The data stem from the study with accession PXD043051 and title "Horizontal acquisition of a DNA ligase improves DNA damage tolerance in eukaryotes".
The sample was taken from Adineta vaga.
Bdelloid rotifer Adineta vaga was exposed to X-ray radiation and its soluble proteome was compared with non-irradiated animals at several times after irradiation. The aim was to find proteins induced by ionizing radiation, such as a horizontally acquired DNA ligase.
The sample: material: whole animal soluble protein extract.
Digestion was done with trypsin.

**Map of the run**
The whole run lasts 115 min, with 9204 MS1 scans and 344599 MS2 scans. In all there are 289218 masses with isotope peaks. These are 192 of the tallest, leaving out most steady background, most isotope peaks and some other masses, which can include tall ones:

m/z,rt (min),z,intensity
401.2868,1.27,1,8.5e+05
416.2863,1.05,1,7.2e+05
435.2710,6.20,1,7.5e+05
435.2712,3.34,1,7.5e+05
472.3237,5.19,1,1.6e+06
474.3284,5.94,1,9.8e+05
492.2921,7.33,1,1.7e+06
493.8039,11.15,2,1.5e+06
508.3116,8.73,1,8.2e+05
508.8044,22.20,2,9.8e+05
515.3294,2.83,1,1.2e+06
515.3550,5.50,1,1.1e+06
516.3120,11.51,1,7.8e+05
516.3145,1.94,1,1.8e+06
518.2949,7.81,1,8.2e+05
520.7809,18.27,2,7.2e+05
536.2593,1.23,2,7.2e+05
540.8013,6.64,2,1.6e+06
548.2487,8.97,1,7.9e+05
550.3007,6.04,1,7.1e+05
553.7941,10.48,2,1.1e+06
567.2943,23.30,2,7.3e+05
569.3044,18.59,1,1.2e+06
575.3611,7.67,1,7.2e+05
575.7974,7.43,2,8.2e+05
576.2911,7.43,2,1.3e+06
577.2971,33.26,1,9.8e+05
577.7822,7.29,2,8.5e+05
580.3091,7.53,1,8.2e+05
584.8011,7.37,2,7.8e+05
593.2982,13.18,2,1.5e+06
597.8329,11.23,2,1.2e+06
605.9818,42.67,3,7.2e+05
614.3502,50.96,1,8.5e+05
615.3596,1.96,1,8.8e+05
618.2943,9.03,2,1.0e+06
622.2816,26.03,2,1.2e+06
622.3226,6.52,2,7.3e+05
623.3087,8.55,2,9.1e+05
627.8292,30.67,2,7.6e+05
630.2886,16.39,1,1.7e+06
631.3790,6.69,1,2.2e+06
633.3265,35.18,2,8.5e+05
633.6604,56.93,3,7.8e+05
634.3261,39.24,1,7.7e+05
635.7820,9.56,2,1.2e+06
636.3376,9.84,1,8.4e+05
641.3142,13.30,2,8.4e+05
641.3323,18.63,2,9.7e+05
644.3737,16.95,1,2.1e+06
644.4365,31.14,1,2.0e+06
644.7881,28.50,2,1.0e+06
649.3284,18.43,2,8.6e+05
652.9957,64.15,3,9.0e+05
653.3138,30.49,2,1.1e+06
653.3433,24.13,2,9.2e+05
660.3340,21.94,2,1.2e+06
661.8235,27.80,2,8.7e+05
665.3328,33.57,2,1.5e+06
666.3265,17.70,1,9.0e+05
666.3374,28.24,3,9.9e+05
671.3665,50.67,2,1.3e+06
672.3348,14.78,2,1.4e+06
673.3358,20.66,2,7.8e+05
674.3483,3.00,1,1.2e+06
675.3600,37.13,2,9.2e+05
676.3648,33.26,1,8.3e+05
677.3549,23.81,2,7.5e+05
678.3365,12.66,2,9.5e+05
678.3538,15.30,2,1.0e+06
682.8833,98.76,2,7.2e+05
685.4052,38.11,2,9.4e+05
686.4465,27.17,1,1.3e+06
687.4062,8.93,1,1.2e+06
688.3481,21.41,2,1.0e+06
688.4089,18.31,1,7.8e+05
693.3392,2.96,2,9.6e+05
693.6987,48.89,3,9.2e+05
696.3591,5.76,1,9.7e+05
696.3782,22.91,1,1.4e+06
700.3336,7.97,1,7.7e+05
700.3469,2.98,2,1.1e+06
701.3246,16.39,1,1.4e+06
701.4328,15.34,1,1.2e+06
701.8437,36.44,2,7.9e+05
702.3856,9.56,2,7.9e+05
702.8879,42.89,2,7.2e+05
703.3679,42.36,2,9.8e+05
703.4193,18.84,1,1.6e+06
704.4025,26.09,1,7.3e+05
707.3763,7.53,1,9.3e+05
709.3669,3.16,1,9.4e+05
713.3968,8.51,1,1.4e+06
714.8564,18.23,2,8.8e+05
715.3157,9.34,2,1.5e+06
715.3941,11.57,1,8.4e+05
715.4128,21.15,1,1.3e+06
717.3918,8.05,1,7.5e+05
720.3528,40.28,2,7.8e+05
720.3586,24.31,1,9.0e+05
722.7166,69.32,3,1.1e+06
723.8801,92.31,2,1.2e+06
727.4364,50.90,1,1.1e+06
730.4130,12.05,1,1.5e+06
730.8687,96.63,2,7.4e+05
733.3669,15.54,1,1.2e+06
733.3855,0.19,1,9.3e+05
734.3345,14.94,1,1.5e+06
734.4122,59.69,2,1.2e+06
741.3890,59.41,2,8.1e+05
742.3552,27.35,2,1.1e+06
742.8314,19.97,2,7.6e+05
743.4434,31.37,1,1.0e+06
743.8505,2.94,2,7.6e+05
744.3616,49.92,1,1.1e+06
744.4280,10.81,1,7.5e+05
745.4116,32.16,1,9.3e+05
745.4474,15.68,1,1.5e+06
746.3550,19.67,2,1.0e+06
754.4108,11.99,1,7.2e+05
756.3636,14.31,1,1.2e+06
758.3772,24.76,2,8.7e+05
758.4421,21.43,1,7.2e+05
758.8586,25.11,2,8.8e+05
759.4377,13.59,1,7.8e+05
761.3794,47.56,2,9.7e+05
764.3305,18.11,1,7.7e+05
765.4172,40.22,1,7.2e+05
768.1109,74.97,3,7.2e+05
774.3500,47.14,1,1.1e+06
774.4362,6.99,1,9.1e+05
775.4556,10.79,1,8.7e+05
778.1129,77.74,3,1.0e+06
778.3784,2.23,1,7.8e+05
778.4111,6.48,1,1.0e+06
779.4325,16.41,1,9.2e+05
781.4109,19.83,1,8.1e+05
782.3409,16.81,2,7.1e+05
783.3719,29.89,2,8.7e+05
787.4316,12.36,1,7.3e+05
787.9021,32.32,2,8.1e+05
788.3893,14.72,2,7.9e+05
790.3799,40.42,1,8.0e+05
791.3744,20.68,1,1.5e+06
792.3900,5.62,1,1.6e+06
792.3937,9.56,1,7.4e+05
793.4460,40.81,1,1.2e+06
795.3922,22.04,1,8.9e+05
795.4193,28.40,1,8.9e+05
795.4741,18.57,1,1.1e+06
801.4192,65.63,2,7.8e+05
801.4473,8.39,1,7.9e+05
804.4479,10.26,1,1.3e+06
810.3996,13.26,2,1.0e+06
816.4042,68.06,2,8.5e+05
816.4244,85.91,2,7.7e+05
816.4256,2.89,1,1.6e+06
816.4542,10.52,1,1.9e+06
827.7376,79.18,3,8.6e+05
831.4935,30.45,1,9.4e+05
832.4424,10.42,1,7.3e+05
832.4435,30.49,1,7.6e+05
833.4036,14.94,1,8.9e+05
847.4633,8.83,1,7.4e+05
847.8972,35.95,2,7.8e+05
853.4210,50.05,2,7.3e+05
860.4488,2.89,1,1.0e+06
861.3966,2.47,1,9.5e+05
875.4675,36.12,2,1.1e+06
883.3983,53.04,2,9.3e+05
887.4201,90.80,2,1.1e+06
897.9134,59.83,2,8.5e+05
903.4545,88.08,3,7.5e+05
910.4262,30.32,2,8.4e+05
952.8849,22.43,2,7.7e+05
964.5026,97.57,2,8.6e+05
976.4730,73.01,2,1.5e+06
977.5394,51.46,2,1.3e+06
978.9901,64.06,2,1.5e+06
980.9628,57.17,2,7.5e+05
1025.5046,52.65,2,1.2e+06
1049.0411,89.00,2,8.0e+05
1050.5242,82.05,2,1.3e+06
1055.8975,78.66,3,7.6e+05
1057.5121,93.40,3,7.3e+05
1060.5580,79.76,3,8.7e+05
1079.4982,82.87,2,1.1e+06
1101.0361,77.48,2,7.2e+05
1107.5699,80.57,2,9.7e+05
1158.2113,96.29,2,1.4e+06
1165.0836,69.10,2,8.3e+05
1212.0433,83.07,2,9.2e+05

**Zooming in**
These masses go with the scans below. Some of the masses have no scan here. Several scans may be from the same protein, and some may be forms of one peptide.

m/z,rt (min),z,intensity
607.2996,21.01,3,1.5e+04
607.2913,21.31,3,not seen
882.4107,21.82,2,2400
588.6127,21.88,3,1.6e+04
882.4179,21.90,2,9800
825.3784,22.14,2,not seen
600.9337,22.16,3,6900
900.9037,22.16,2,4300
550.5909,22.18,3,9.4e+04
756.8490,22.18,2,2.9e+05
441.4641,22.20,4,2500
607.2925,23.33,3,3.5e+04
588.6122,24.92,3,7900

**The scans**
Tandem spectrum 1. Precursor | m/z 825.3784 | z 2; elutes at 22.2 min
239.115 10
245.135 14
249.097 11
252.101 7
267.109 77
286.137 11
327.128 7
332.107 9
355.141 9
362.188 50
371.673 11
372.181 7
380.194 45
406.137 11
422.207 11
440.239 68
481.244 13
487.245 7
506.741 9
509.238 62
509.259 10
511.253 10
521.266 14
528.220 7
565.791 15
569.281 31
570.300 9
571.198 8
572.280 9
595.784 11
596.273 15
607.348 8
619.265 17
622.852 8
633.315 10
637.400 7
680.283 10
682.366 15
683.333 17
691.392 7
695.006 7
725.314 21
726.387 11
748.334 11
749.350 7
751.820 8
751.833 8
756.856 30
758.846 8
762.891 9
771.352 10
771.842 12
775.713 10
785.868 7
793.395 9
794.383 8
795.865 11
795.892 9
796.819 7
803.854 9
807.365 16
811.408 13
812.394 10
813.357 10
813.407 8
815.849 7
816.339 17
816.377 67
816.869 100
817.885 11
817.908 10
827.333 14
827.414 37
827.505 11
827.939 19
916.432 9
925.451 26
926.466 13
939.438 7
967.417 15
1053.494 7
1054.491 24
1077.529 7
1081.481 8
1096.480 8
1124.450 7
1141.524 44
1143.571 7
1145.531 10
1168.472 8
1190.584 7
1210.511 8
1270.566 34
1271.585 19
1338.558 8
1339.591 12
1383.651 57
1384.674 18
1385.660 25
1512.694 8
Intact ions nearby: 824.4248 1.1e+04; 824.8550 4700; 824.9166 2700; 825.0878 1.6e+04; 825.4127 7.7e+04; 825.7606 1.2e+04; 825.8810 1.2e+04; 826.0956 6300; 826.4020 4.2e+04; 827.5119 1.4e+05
First choice: HELESENELEQHR - confident, 99%
Source protein: Myosin heavy chain (EDS130_LOCUS17796, A0A814KYG7, Adineta ricciae)
Interpreted peaks:
a2+ 239.115
b2-H2O+ 249.097
b2+ 267.109
b3-H2O+ 362.188
b3+ 380.194
y3+ 440.239
a4+ 481.244
b4+ 509.238
y4+ 569.281
b5+ 596.273
y5+ 682.366
y11-H2O++ 683.333
b6+ 725.314
y12-NH3++ 748.334
y12++ 756.856
y6-H2O+ 793.395
y6-NH3+ 794.383
y6+ 811.408
precursor-H2O++ 816.377
precursor-NH3++ 816.869
y7+ 925.451
a9+ 1053.494
y8+ 1054.491
b9+ 1081.481
y9+ 1141.524
b10+ 1210.511
y10+ 1270.566
y11+ 1383.651
y12+ 1512.694

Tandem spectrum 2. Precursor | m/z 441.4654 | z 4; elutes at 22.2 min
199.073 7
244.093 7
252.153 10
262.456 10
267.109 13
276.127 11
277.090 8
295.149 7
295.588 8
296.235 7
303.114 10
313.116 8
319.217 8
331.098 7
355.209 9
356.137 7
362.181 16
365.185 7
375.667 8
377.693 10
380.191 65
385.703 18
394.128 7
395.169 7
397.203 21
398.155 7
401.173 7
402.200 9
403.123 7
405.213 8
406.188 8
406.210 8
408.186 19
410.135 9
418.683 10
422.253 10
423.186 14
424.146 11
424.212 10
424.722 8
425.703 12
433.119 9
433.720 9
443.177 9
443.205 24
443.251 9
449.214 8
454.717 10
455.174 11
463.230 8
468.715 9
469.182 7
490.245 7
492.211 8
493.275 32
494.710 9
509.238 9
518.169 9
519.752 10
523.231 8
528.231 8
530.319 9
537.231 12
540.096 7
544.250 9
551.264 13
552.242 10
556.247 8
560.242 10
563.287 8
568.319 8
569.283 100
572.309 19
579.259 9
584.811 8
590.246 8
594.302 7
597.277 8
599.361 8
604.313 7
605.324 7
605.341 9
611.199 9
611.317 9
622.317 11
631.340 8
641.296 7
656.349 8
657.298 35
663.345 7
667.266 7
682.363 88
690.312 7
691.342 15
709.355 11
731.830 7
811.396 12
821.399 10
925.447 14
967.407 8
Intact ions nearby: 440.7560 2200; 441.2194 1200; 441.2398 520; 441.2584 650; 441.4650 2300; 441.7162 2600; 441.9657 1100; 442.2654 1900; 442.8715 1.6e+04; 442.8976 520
Against scan 1, this peptide measures about 113.09 Da heavier. The peaks in common include scan 1's y4+, y5+, y6+ and y7+. Moved by the same mass: that scan's b2+ to 380.191 (b3+ here), b3+ to 493.275 (b4+ here), b4+ to 622.317 (b5+ here), b5+ to 709.355 (b6+ here).
First choice: IHELESENELEQHR - confident, 99%
Source protein: Myosin heavy chain (EDS130_LOCUS17796, A0A814KYG7, Adineta ricciae)
Interpreted peaks:
y2-NH3+ 295.149
b3-H2O+ 362.181
b3+ 380.191
EQH internal 395.169
y6-H2O++ 397.203
y6++ 406.210
y7-NH3++ 454.717
y7++ 463.230
b4+ 493.275
HELE internal 509.238
y4-H2O+ 551.264
y4-NH3+ 552.242
y4+ 569.283
b5-H2O+ 604.313
b5+ 622.317
y5+ 682.363
b6-H2O+ 691.342
b6+ 709.355
y6+ 811.396
y7+ 925.447

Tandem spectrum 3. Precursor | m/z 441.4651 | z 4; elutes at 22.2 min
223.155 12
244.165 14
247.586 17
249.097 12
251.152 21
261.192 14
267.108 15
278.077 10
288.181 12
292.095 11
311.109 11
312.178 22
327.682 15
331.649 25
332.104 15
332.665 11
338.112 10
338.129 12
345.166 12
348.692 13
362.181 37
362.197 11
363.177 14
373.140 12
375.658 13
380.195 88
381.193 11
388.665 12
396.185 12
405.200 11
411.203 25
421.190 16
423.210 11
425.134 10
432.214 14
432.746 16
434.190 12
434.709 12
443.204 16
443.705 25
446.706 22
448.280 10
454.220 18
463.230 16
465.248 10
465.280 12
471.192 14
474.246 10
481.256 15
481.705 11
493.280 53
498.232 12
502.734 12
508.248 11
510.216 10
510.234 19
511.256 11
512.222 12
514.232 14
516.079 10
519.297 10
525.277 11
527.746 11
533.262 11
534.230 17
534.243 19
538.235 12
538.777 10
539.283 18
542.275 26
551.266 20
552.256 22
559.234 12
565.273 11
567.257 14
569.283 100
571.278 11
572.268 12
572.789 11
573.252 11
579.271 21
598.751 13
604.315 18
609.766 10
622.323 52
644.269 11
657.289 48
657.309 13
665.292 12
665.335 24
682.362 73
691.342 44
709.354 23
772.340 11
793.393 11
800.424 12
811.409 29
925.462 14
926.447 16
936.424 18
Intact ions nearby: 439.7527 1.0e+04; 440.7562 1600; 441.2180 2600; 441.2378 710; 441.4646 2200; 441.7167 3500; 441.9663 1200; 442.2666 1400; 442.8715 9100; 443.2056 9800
The same precursor as scan 2 and at about the same time. Recurring here: scan 2's b4+, b5+, b6+, y4+, y5+, y6+, y7+ and y7++.
First choice: IHELESENELEQHR - confident, 99%
Source protein: Myosin heavy chain (EDS130_LOCUS17796, A0A814KYG7, Adineta ricciae)
Interpreted peaks:
a2+ 223.155
b2+ 251.152
y2+ 312.178
b3-H2O+ 362.181
ENE internal 373.140
b3+ 380.195
y3-NH3+ 423.210
y7-H2O++ 454.220
y7++ 463.230
b4+ 493.280
y4-H2O+ 551.266
y4-NH3+ 552.256
y4+ 569.283
b5-H2O+ 604.315
b5+ 622.323
y5-NH3+ 665.335
y5+ 682.362
b6-H2O+ 691.342
b6+ 709.354
y6-H2O+ 793.393
y6+ 811.409
y7+ 925.462

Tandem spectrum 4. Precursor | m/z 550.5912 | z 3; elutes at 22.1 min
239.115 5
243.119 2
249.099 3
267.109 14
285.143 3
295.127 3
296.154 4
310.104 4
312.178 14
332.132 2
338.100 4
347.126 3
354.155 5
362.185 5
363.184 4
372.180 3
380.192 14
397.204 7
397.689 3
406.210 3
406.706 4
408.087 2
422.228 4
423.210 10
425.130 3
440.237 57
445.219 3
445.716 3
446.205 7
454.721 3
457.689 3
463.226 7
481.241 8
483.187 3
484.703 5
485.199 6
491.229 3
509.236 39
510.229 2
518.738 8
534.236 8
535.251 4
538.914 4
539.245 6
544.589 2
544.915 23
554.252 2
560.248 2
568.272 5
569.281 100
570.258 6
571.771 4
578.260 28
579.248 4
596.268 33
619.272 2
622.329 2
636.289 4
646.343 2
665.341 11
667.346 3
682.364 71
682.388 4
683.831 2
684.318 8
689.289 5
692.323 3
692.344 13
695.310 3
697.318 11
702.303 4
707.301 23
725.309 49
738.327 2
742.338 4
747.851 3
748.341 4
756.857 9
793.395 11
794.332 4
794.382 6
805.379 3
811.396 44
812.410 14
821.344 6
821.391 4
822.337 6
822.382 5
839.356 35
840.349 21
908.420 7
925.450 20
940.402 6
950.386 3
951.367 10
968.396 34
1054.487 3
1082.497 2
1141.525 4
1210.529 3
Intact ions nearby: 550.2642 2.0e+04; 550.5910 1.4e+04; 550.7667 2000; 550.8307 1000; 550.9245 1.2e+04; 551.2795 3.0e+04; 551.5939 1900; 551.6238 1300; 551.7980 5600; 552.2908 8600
Same neutral mass as scan 1, at another charge and at about the same time. Shared peaks include scan 1's y3+, y4+, y5+, y6+, y7+, y8+, y9+ and y12++.
First choice: HELESENELEQHR - confident, 99%
Source protein: Myosin heavy chain (EDS130_LOCUS17796, A0A814KYG7, Adineta ricciae)
Interpreted peaks:
a2+ 239.115
b2-H2O+ 249.099
b2+ 267.109
y4++ 285.143
y2+ 312.178
b6-H2O++ 354.155
b3-H2O+ 362.185
ELE internal 372.180
b3+ 380.192
y6-H2O++ 397.204
y6-NH3++ 397.689
y6++ 406.210
y3-H2O+ 422.228
y3-NH3+ 423.210
y3+ 440.237
y7-NH3++ 454.721
y7++ 463.226
a4+ 481.241
b8++ 484.703
b4-H2O+ 491.229
b4+ 509.236
y8-H2O++ 518.738
precursor-H2O+++ 544.589
precursor-NH3+++ 544.915
a5+ 568.272
y4+ 569.281
b5-H2O+ 578.260
b5+ 596.268
y5-NH3+ 665.341
y5+ 682.364
y11++ 692.323
a6+ 697.318
b6-H2O+ 707.301
b6+ 725.309
b12++ 738.327
y12-H2O++ 747.851
y12-NH3++ 748.341
y12++ 756.857
y6-H2O+ 793.395
y6-NH3+ 794.382
y6+ 811.396
b7-H2O+ 821.344
b7-NH3+ 822.337
b7+ 839.356
y7-NH3+ 908.420
y7+ 925.450
a8+ 940.402
b8-H2O+ 950.386
b8-NH3+ 951.367
b8+ 968.396
y8+ 1054.487
y9+ 1141.525
b10+ 1210.529

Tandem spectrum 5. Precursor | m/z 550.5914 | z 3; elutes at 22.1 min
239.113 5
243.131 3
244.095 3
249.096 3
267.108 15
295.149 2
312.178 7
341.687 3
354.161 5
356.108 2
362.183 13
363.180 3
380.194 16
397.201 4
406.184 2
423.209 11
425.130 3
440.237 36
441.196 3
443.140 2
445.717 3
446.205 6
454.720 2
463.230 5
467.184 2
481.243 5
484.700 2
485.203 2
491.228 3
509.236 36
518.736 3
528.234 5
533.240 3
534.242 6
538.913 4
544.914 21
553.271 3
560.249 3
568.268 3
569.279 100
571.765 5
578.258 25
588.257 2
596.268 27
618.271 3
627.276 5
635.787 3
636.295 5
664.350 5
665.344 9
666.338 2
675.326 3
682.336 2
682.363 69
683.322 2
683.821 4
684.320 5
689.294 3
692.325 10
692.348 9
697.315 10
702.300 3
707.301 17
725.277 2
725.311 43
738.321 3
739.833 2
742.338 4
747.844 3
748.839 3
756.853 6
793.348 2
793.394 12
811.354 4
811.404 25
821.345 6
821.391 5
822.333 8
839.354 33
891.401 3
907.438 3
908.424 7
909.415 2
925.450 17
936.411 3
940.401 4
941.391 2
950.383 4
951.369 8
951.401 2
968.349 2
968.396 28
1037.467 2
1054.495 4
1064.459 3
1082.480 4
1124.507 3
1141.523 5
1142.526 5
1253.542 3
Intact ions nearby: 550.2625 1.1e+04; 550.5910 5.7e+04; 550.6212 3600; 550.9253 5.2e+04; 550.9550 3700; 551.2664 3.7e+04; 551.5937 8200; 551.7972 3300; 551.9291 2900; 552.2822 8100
The same precursor as scan 4 and at about the same time. Recurring here: scan 4's y5+, y6+, y7+, y7++, y8+, y9+, y11++ and y12++.
First choice: HELESENELEQHR - confident, 99%
Source protein: Myosin heavy chain (EDS130_LOCUS17796, A0A814KYG7, Adineta ricciae)
Interpreted peaks:
a2+ 239.113
EN internal 244.095
b2-H2O+ 249.096
b2+ 267.108
y2-NH3+ 295.149
y2+ 312.178
y5++ 341.687
b3-H2O+ 362.183
b3+ 380.194
y6-H2O++ 397.201
y3-NH3+ 423.209
y3+ 440.237
y7-NH3++ 454.720
y7++ 463.230
a4+ 481.243
b8++ 484.700
b8++ isotope 485.203
b4-H2O+ 491.228
b4+ 509.236
precursor-NH3+++ 544.914
y4+ 569.279
b5-H2O+ 578.258
b5+ 596.268
y10-NH3++ 627.276
y10++ 635.787
y10++ isotope 636.295
y5-H2O+ 664.350
y5-NH3+ 665.344
y5+ 682.363
y11-H2O++ 683.322
y11-NH3++ 683.821
y11-NH3++ isotope 684.320
y11++ 692.325
a6+ 697.315
b6-H2O+ 707.301
b6+ 725.311
b12++ 738.321
y12-H2O++ 747.844
y12++ 756.853
y6-H2O+ 793.394
a7+ 811.354
y6+ 811.404
b7-H2O+ 821.345
b7-NH3+ 822.333
b7+ 839.354
y7-H2O+ 907.438
y7-NH3+ 908.424
y7+ 925.450
a8+ 940.401
b8-H2O+ 950.383
b8-NH3+ 951.369
b8+ 968.396
y8-NH3+ 1037.467
y8+ 1054.495
b9-NH3+ 1064.459
y9-NH3+ 1124.507
y9+ 1141.523
y9+ isotope 1142.526
y10-NH3+ 1253.542

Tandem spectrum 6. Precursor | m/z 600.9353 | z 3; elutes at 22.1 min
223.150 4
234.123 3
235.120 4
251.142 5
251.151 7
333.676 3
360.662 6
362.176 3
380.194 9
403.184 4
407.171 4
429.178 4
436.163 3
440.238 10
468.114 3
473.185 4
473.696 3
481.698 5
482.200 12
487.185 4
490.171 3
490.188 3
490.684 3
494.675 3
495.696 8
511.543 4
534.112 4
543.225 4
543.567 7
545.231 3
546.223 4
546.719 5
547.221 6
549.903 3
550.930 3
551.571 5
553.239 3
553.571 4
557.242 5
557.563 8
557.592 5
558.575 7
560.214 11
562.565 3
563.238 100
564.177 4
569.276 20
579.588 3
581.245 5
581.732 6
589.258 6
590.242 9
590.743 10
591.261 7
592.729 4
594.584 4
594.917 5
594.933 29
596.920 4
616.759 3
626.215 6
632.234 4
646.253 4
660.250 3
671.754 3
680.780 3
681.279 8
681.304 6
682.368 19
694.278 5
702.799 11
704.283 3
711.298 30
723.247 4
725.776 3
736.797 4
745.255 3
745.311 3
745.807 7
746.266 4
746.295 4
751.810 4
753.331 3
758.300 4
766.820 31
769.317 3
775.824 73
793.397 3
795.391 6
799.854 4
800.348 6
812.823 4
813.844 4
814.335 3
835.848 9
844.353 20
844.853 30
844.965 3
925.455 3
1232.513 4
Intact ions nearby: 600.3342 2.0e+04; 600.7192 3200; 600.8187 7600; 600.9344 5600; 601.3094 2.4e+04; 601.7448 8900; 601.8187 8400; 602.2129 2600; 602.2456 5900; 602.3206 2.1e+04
Relative to scan 2, this peptide measures about 37.95 Da heavier. Shared peaks include that scan's b3+, y4+, y5+ and y7+.
First choice: IHELESENELEQHR + a potassium ion in place of a proton (+37.956 Da) (site open) - fairly confident, 90%
Source protein: Myosin heavy chain (EDS130_LOCUS17796, A0A814KYG7, Adineta ricciae)
Interpreted peaks:
b2+ 251.151
b3-H2O+ 362.176
b3+ 380.194
y3+ 440.238
b8-NH3++ 487.185
b8++ 495.696
y8++ 546.719
y8++ isotope 547.221
b9++ 560.214
y13+++ 563.238
y4+ 569.276
y9-H2O++ 581.245
y9-NH3++ 581.732
y9++ 590.242
y9++ isotope 590.743
precursor-H2O+++ 594.933
b10++ 616.759
y10-NH3++ 646.253
b11++ 681.279
y5+ 682.368
y11-NH3++ 702.799
y11++ 711.298
b12-NH3++ 736.797
b12++ 745.311
y12-H2O++ 766.820
y12++ 775.824
y6-H2O+ 793.397
b13++ 813.844
y13-NH3++ 835.848
y13++ 844.353
y13++ isotope 844.853
y7+ 925.455
b10+ 1232.513

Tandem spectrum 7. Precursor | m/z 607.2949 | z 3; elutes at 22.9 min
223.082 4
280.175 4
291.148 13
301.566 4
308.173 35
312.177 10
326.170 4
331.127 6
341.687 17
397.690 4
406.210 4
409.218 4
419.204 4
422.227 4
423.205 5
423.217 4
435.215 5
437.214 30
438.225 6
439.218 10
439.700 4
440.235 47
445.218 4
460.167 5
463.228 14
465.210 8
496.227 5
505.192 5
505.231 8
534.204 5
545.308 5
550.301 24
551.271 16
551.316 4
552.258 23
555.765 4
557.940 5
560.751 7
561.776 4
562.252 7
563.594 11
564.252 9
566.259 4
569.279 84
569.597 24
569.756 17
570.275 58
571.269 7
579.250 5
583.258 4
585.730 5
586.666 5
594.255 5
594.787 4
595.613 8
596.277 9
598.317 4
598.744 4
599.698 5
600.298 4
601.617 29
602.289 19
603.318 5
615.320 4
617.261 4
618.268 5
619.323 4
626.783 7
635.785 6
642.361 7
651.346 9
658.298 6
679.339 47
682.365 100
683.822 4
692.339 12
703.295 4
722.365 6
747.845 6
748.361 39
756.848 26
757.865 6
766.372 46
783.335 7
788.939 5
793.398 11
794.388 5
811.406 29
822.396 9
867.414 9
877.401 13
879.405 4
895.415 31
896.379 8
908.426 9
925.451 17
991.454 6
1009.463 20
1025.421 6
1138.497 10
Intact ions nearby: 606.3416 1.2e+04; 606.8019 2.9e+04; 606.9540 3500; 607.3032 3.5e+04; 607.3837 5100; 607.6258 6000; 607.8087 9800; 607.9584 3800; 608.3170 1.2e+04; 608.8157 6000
First choice: IH[Carbamidomethyl]ELESENELEQHR - tentative, 45%; alternatively [Carbamidomethyl]-IHELESENELEQHR - doubtful, 30%
The fragments leave the site open.
Source protein: Myosin heavy chain (EDS130_LOCUS17796, A0A814KYG7, Adineta ricciae), if the peptide is right
Interpreted peaks, assuming the first:
a2+ 280.175
b2+ 308.173
y2+ 312.177
SEN internal 331.127
y5++ 341.687
y6-NH3++ 397.690
y6++ 406.210
a3+ 409.218
b3-H2O+ 419.204
y3-H2O+ 422.227
y3-NH3+ 423.205
b3+ 437.214
y3+ 440.235
ESEN internal 460.167
y7++ 463.228
b8-H2O++ 496.227
b8++ 505.231
b4+ 550.301
y4-H2O+ 551.271
y4-NH3+ 552.258
b9-H2O++ 560.751
y9-H2O++ 562.252
H[Carbamidomethyl]ELE internal 566.259
y4+ 569.279
y13+++ 569.597
b9++ 569.756
y9++ 571.269
precursor-NH3+++ 601.617
y10-H2O++ 626.783
y10++ 635.785
a5+ 651.346
b5+ 679.339
y5+ 682.365
y11-NH3++ 683.822
y11++ 692.339
y12-H2O++ 747.845
b6-H2O+ 748.361
y12++ 756.848
b6+ 766.372
y6-H2O+ 793.398
y6-NH3+ 794.388
y6+ 811.406
b7-H2O+ 877.401
b7+ 895.415
y7-NH3+ 908.426
y7+ 925.451
b8-H2O+ 991.454
b8+ 1009.463
b9+ 1138.497

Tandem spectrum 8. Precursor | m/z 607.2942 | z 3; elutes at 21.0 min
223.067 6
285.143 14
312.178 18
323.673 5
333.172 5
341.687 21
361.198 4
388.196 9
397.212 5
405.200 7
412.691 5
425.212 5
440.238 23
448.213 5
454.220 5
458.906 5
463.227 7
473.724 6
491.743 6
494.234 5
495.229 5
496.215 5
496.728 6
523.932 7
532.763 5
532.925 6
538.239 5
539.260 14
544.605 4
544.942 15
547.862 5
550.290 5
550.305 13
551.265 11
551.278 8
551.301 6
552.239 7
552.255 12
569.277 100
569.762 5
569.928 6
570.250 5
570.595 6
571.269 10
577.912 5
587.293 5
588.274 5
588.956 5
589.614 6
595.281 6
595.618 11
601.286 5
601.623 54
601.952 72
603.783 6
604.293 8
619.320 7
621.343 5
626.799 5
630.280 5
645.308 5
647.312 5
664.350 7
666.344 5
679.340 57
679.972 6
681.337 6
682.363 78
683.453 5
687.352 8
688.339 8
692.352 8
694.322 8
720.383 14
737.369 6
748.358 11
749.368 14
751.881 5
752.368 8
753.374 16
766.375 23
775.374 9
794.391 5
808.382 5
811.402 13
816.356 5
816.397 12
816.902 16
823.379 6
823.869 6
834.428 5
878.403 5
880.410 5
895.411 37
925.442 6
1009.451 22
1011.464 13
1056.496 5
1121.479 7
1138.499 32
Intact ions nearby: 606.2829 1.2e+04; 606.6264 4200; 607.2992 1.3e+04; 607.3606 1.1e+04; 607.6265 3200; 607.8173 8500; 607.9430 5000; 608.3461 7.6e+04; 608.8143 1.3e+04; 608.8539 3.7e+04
First choice: IH[Carbamidomethyl]ELESENELEQHR - tentative, 45%; alternatively [Carbamidomethyl]-IHELESENELEQHR - doubtful, 20%; alternatively IHE[Carbamidomethyl]LESENELEQHR - doubtful, 5%
The fragments leave the site open.
Source protein: Myosin heavy chain (EDS130_LOCUS17796, A0A814KYG7, Adineta ricciae), if the peptide is right
Interpreted peaks, assuming the first:
y4++ 285.143
y2+ 312.178
y5-NH3++ 333.172
y5++ 341.687
y3+ 440.238
b7++ 448.213
y7-H2O++ 454.220
y7++ 463.227
b8-NH3++ 496.728
b4+ 550.305
y4-H2O+ 551.265
y4-NH3+ 552.255
y4+ 569.277
b9++ 569.762
y9++ 571.269
precursor-H2O+++ 601.286
precursor-NH3+++ 601.623
precursor-NH3+++ isotope 601.952
y5-H2O+ 664.350
b5+ 679.340
y5+ 682.363
b6-H2O+ 748.358
b6+ 766.375
y6-NH3+ 794.391
y6+ 811.402
b13++ 823.379
b7+ 895.411
y7+ 925.442
b8+ 1009.451
b9-NH3+ 1121.479
b9+ 1138.499

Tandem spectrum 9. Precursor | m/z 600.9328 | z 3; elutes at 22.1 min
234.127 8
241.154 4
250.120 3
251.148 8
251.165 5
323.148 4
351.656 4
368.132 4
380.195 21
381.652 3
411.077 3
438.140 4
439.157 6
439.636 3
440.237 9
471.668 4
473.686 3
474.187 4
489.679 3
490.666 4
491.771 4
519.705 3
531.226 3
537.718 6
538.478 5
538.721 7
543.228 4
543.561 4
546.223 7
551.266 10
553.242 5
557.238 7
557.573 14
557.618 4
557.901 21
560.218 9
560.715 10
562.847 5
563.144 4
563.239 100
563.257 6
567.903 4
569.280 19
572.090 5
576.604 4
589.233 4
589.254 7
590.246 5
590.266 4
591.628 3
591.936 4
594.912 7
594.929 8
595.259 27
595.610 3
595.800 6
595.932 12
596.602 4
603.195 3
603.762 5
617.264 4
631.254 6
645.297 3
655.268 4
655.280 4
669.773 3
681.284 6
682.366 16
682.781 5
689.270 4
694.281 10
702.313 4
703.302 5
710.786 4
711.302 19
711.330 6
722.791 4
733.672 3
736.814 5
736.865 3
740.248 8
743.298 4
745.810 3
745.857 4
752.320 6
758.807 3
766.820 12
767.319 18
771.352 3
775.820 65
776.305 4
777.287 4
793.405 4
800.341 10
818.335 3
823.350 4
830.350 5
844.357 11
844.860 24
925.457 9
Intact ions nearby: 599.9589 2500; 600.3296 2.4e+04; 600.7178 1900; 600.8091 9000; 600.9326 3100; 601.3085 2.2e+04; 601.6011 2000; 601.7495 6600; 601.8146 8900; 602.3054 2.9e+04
Relative to scan 2, the neutral mass is about 37.94 Da heavier. The peaks in common include that scan's b3+, y4+, y5+ and y7+.
First choice: IHELESENELEQHR + a calcium ion in place of two protons (+37.947 Da) (site open) - fairly confident, 90%
Source protein: Myosin heavy chain (EDS130_LOCUS17796, A0A814KYG7, Adineta ricciae)
Interpreted peaks:
b2+ 251.148
b3+ 380.195
y3+ 440.237
y8-H2O++ 537.718
y4-H2O+ 551.266
b9++ 560.218
b9++ isotope 560.715
y13+++ 563.239
y4+ 569.280
y9++ 590.246
precursor-H2O+++ 594.929
precursor-NH3+++ 595.259
b11++ 681.284
y5+ 682.366
y11++ 711.302
y12-H2O++ 766.820
y12-NH3++ 767.319
y12++ 775.820
y6-H2O+ 793.405
y13++ 844.357
y7+ 925.457

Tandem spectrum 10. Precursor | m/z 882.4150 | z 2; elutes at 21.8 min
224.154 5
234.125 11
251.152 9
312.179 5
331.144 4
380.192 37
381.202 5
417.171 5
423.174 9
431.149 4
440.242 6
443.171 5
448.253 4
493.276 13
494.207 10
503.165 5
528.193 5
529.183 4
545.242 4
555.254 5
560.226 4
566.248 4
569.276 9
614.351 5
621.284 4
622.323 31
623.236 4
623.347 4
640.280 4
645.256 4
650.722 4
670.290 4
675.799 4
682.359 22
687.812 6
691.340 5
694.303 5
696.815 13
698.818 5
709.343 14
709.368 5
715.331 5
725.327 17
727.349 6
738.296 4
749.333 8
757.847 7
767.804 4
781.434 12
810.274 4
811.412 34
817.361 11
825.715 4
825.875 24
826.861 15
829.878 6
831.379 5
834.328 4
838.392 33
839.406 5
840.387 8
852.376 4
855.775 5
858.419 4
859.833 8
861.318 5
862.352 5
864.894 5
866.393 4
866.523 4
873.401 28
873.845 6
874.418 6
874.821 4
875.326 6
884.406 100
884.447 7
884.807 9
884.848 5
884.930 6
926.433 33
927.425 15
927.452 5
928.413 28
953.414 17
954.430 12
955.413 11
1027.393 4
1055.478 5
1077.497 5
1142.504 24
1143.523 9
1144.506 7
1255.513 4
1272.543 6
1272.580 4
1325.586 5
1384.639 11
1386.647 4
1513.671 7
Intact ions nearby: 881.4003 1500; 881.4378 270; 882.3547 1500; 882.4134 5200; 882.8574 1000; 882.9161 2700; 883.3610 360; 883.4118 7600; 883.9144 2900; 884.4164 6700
Compared with scan 2, the neutral mass is about 0.98 Da heavier. The peaks in common include scan 2's b3+, b4+, b5+, b6+, y4+, y5+ and y6+. Shifted by that mass: scan 2's y7+ to 926.433.
First choice: IHELESEN[Deamidated]ELEQHR - confident, 99%
Source protein: Myosin heavy chain (EDS130_LOCUS17796, A0A814KYG7, Adineta ricciae)
Interpreted peaks:
b2+ 251.152
y2+ 312.179
b3+ 380.192
y3+ 440.242
b4+ 493.276
y4+ 569.276
b5+ 622.323
y5+ 682.359
b6-H2O+ 691.340
b6+ 709.343
y6+ 811.412
y13-NH3++ 817.361
y13++ 825.875
b7+ 838.392
precursor-H2O++ 873.401
y7+ 926.433
b8+ 953.414
y8+ 1055.478
y9+ 1142.504
y11+ 1384.639
y12+ 1513.671

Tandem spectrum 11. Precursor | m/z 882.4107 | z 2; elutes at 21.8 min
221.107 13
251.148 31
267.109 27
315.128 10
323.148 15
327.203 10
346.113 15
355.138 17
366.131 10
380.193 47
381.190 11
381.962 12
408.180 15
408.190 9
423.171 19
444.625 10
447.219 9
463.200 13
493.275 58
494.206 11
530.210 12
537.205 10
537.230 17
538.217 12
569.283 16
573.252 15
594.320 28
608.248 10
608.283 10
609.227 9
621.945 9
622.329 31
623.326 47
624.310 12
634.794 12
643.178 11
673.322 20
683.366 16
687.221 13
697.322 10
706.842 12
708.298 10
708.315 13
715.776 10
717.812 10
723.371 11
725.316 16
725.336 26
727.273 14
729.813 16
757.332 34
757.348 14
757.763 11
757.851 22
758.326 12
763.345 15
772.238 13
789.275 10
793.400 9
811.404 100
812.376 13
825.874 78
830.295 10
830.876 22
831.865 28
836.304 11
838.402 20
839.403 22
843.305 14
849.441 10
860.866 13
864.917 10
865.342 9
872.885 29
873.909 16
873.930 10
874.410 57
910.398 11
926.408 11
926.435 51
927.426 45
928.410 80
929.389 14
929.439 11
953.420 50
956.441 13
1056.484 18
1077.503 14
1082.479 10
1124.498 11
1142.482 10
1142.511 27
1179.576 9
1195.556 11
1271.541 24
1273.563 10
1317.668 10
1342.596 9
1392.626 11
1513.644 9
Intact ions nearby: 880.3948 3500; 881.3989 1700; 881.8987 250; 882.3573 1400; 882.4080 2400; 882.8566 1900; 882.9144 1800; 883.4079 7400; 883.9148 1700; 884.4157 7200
Same precursor as scan 10 and at about the same time. The peaks in common include scan 10's b5+, b7+, b8+, y4+, y6+, y7+, y9+ and y13++.
First choice: IHELESEN[Deamidated]ELEQHR - confident, 99%
Source protein: Myosin heavy chain (EDS130_LOCUS17796, A0A814KYG7, Adineta ricciae)
Interpreted peaks:
b2+ 251.148
b3+ 380.193
b4+ 493.275
y4+ 569.283
b5+ 622.329
b12-H2O++ 717.812
y12++ 757.348
y12++ isotope 757.851
y6-H2O+ 793.400
y6+ 811.404
y13++ 825.874
b7+ 838.402
precursor-NH3++ 873.909
y7+ 926.435
b8+ 953.420
b9+ 1082.479
y9-H2O+ 1124.498
y9+ 1142.511
b10+ 1195.556
y10+ 1271.541

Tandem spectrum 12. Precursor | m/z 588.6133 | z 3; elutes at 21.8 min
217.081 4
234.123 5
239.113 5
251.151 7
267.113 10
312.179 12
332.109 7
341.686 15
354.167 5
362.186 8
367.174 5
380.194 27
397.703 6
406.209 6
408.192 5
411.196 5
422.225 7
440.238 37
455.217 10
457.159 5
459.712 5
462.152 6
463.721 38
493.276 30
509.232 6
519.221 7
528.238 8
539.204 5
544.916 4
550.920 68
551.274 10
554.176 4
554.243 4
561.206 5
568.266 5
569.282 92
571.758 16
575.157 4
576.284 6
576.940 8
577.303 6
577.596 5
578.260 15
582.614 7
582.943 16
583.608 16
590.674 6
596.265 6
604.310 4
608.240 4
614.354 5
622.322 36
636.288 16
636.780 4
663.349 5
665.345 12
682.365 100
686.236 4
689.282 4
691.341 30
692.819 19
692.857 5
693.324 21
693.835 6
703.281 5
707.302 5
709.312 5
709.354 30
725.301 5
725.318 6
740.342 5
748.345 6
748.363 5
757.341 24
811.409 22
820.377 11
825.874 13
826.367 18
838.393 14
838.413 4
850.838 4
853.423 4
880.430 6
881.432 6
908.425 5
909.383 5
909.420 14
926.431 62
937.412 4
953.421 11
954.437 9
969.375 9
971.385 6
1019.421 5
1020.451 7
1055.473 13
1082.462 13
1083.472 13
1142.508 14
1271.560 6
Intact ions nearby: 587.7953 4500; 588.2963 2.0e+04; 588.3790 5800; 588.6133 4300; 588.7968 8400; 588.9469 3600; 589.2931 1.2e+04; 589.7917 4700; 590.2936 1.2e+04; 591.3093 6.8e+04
Same neutral mass as scan 10, in a different charge state and at about the same time. Recurring here: that scan's y3+, y4+, y5+, y6+, y7+, y8+, y9+ and y13++.
First choice: IHELESEN[Deamidated]ELEQHR - confident, 99%
Source protein: Myosin heavy chain (EDS130_LOCUS17796, A0A814KYG7, Adineta ricciae)
Interpreted peaks:
ES internal 217.081
b2+ 251.151
y2+ 312.179
SEN[Deamidated] internal 332.109
y5++ 341.686
b3-H2O+ 362.186
b3+ 380.194
y6++ 406.209
y3-H2O+ 422.225
y3+ 440.238
y7++ 463.721
b4+ 493.276
y8++ 528.238
y13+++ 550.920
y4-H2O+ 551.274
y4+ 569.282
y9++ 571.758
precursor-H2O+++ 582.614
precursor-NH3+++ 582.943
b5-H2O+ 604.310
b5+ 622.322
y10++ 636.288
y5-NH3+ 665.345
y5+ 682.365
b6-H2O+ 691.341
y11++ 692.819
y11++ isotope 693.324
b6+ 709.354
y12-H2O++ 748.345
y12++ 757.341
y6+ 811.409
b7-H2O+ 820.377
y13++ 825.874
b7+ 838.393
y7-H2O+ 908.425
y7-NH3+ 909.420
y7+ 926.431
b8+ 953.421
y8+ 1055.473
b9+ 1082.462
b9+ isotope 1083.472
y9+ 1142.508
y10+ 1271.560

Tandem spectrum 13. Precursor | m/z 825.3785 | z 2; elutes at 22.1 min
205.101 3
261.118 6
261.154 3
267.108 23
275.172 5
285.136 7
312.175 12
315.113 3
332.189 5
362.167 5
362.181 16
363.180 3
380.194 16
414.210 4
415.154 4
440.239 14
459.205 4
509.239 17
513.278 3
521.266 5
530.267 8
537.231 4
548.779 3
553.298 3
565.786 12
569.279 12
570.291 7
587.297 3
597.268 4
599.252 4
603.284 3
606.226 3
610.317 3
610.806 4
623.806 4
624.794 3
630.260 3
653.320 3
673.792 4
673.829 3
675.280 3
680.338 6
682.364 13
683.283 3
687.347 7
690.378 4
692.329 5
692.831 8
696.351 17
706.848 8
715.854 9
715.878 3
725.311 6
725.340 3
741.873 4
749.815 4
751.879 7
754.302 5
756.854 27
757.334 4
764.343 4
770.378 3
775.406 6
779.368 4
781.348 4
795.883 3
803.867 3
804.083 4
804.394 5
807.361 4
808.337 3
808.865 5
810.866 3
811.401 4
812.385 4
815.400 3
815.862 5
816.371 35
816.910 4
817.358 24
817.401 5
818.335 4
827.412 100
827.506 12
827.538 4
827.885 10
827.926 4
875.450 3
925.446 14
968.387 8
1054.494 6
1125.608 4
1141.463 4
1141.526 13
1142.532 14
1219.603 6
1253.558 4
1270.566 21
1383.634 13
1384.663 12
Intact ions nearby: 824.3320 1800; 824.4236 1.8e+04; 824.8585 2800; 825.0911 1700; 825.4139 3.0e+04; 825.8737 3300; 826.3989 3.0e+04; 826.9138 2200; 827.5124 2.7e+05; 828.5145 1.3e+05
Same precursor as scan 1 and at about the same time. Shared peaks include scan 1's y5+, y6+, y7+, y8+, y9+, y10+, y11+ and y12++.
First choice: HELESENELEQHR - confident, 99%
Source protein: Myosin heavy chain (EDS130_LOCUS17796, A0A814KYG7, Adineta ricciae)
Interpreted peaks:
b2+ 267.108
y2+ 312.175
b3-H2O+ 362.181
b3+ 380.194
y3+ 440.239
ELES internal 459.205
b4+ 509.239
y4+ 569.279
y5+ 682.364
y11++ 692.329
y11++ isotope 692.831
b6+ 725.311
y12++ 756.854
y6+ 811.401
precursor-H2O++ 816.371
y7+ 925.446
b8+ 968.387
y8+ 1054.494
y9+ 1141.526
y9+ isotope 1142.532
y10-NH3+ 1253.558
y10+ 1270.566
y11+ 1383.634

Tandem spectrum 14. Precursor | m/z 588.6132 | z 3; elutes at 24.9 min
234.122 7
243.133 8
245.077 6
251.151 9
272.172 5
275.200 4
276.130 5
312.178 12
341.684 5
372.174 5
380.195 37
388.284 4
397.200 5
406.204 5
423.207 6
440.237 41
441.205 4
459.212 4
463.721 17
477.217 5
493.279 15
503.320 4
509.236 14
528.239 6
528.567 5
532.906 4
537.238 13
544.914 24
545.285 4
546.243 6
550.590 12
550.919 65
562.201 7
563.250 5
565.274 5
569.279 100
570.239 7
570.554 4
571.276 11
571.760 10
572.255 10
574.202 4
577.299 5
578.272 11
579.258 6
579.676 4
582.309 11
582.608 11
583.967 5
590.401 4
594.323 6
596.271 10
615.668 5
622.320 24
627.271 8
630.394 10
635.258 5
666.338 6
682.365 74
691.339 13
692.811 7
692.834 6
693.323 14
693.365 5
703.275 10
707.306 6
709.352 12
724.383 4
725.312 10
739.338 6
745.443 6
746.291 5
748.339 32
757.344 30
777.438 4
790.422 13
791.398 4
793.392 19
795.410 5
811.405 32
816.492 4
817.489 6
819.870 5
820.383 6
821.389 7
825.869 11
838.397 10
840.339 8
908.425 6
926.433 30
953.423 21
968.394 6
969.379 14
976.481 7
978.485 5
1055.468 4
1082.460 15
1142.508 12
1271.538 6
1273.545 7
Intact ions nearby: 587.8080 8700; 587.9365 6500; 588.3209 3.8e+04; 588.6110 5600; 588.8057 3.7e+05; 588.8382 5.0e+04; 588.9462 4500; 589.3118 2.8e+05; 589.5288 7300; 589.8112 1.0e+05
Same precursor as scan 12, but 3 min later. Shared peaks include that scan's y8++, y9+, y9++, y10+, y11++, y12++, y13++ and y13+++.
First choice: IHELESEN[Deamidated]ELEQHR - confident, 99%
Source protein: Myosin heavy chain (EDS130_LOCUS17796, A0A814KYG7, Adineta ricciae)
Interpreted peaks:
EL internal 243.133
EN[Deamidated] internal 245.077
b2+ 251.151
y2+ 312.178
y5++ 341.684
ELE internal 372.174
b3+ 380.195
y6-H2O++ 397.200
y6++ 406.204
y3-NH3+ 423.207
y3+ 440.237
ELES internal 459.212
y7++ 463.721
b8++ 477.217
b4+ 493.279
HELE internal 509.236
y8++ 528.239
y13+++ 550.919
y9-NH3++ 563.250
y4+ 569.279
y9++ 571.760
precursor-H2O+++ 582.608
a5+ 594.323
b5+ 622.320
y10-H2O++ 627.271
y5+ 682.365
b6-H2O+ 691.339
y11++ 692.811
b6+ 709.352
y12-H2O++ 748.339
y12++ 757.344
y6-H2O+ 793.392
y6+ 811.405
b7-H2O+ 820.383
y13++ 825.869
b7+ 838.397
y7-H2O+ 908.425
y7+ 926.433
b8+ 953.423
y8+ 1055.468
b9+ 1082.460
y9+ 1142.508
y10+ 1271.538

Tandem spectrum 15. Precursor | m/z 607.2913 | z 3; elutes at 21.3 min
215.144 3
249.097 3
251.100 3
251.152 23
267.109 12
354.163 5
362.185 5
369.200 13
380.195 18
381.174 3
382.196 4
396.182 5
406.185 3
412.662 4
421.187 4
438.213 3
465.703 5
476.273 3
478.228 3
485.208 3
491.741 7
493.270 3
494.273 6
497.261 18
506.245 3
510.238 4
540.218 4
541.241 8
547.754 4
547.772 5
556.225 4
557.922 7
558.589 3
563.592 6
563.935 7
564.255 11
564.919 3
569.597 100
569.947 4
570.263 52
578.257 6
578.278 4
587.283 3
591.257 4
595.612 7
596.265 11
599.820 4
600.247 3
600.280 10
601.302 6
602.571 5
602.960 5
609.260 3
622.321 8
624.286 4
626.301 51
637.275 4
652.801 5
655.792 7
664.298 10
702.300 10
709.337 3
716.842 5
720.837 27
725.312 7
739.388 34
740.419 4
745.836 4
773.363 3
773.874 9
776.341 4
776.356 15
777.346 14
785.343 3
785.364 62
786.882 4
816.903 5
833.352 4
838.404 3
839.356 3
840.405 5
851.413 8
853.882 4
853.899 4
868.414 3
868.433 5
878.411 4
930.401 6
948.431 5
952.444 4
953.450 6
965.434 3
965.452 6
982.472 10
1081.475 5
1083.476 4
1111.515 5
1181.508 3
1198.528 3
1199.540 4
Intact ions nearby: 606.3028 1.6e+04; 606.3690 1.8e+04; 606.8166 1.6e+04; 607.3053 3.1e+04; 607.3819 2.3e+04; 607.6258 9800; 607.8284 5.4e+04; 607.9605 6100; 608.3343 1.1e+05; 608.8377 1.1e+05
Relative to scan 2, this peptide measures about 57.02 Da heavier. Recurring here: that scan's b3+, b4+ and b5+. Shifted by that mass, divided by the ion's charge: that scan's y4+ to 626.301, y5+ to 739.388, y6+ to 868.433, y7+ to 982.472, y7++ to 491.741.
First choice: IHELESENELEQH[Carbamidomethyl]R - leaning, 75%
Source protein: Myosin heavy chain (EDS130_LOCUS17796, A0A814KYG7, Adineta ricciae), if the peptide is right
Interpreted peaks:
HE-H2O internal 249.097
b2+ 251.152
HE internal 267.109
b3-H2O+ 362.185
y2+ 369.200
b3+ 380.195
y7++ 491.741
b4+ 493.270
y3+ 497.261
b9++ 541.241
y8-NH3++ 547.754
y13+++ 569.597
y9-NH3++ 591.257
b5+ 622.321
y4+ 626.301
y10-NH3++ 655.792
y10++ 664.298
y11++ 720.837
y5+ 739.388
y12-H2O++ 776.356
y12++ 785.364
b7+ 838.404
y6-NH3+ 851.413
y13++ 853.882
y6+ 868.433
b8+ 952.444
y7-NH3+ 965.452
y7+ 982.472
b9+ 1081.475
y8+ 1111.515
y9-NH3+ 1181.508
y9+ 1198.528
y9+ isotope 1199.540

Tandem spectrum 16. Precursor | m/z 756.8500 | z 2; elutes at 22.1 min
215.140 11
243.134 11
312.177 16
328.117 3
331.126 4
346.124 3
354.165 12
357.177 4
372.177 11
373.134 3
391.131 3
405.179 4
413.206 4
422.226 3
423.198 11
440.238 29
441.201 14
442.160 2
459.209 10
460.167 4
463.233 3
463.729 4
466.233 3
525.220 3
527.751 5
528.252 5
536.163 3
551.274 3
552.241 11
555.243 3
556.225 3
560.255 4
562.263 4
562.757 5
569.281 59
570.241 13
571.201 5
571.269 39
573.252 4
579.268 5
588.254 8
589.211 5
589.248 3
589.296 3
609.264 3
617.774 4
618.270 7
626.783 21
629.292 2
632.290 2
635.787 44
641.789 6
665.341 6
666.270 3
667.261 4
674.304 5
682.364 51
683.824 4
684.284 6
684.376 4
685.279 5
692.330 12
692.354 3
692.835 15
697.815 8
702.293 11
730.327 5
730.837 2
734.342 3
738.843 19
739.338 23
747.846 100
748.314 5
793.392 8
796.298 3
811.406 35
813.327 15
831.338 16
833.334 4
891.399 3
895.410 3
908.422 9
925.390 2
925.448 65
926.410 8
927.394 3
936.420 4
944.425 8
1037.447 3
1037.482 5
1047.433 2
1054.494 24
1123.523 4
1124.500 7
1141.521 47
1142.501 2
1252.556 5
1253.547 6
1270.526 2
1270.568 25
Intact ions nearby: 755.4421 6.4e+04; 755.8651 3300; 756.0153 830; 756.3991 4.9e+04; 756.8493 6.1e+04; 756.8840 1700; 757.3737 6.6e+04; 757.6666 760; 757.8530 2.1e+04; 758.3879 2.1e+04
Compared with scan 1, the neutral mass is about 137.06 Da lighter. Shared peaks include that scan's y3+, y4+, y5+, y6+, y7+, y8+, y9+ and y10+. Moved by the same mass: that scan's b3+ to 243.134 (b2+ here), b4+ to 372.177 (b3+ here), b5+ to 459.209 (b4+ here), b6+ to 588.254 (b5+ here), b9+ to 944.425 (b8+ here).
First choice: ELESENELEQHR - confident, 99%
Source protein: Myosin heavy chain (EDS130_LOCUS17796, A0A814KYG7, Adineta ricciae)
Interpreted peaks:
a2+ 215.140
b2+ 243.134
y2+ 312.177
ESE-H2O internal 328.117
SEN internal 331.126
ESE internal 346.124
b3-H2O+ 354.165
NEL internal 357.177
b3+ 372.177
ENE internal 373.134
y3-H2O+ 422.226
y3+ 440.238
b4-H2O+ 441.201
b4+ 459.209
ESEN internal 460.167
y7++ 463.233
y8++ 527.751
y8++ isotope 528.252
y4-H2O+ 551.274
a5+ 560.255
y9-H2O++ 562.263
y9-NH3++ 562.757
y4+ 569.281
b5-H2O+ 570.241
y9++ 571.269
b5+ 588.254
y10-H2O++ 626.783
y10++ 635.787
y5-NH3+ 665.341
a6+ 674.304
y5+ 682.364
y11-NH3++ 683.824
b6-H2O+ 684.284
y11++ 692.330
y11++ isotope 692.835
b6+ 702.293
precursor-H2O++ 747.846
y6-H2O+ 793.392
y6+ 811.406
b7-H2O+ 813.327
b7+ 831.338
y7-NH3+ 908.422
y7+ 925.448
b8-H2O+ 926.410
b8-NH3+ 927.394
b8+ 944.425
y8+ 1054.494
y9-H2O+ 1123.523
y9-NH3+ 1124.500
y9+ 1141.521
y10-H2O+ 1252.556
y10-NH3+ 1253.547
y10+ 1270.568

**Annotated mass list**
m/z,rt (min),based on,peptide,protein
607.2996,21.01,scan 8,IH[Carbamidomethyl]ELESENELEQHR (only a guess),"Myosin heavy chain (A0A814KYG7), if the peptide is right"
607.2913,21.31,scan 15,IHELESENELEQH[Carbamidomethyl]R (uncertain),"Myosin heavy chain (A0A814KYG7), if the peptide is right"
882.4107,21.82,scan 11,IHELESEN[Deamidated]ELEQHR,Myosin heavy chain (A0A814KYG7)
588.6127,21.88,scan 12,IHELESEN[Deamidated]ELEQHR,Myosin heavy chain (A0A814KYG7)
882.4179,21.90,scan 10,IHELESEN[Deamidated]ELEQHR,Myosin heavy chain (A0A814KYG7)
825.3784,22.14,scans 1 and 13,HELESENELEQHR,Myosin heavy chain (A0A814KYG7)
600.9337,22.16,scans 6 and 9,"IHELESENELEQHR, carrying a potassium ion in place of a proton (+37.956 Da) at an undetermined site",Myosin heavy chain (A0A814KYG7)
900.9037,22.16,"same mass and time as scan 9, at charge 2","IHELESENELEQHR and a calcium ion in place of two protons (+37.947 Da), position not fixed by the fragments",Myosin heavy chain (A0A814KYG7)
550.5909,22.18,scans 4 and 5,HELESENELEQHR,Myosin heavy chain (A0A814KYG7)
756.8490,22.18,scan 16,ELESENELEQHR,Myosin heavy chain (A0A814KYG7)
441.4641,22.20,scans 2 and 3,IHELESENELEQHR,Myosin heavy chain (A0A814KYG7)
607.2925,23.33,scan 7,IH[Carbamidomethyl]ELESENELEQHR (only a guess),"Myosin heavy chain (A0A814KYG7), if the peptide is right"
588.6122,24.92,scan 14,IHELESEN[Deamidated]ELEQHR,Myosin heavy chain (A0A814KYG7)

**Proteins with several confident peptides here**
- Scans 1, 2, 3, 4, 5, 6, 9, 10, 11, 12, 13, 14 and 16: 3 peptides of Myosin heavy chain (EDS130_LOCUS17796, A0A814KYG7, Adineta ricciae). These scans cover residues 2169-2182 of its 2309 residues. Scans 7, 8 and 15 may belong here too.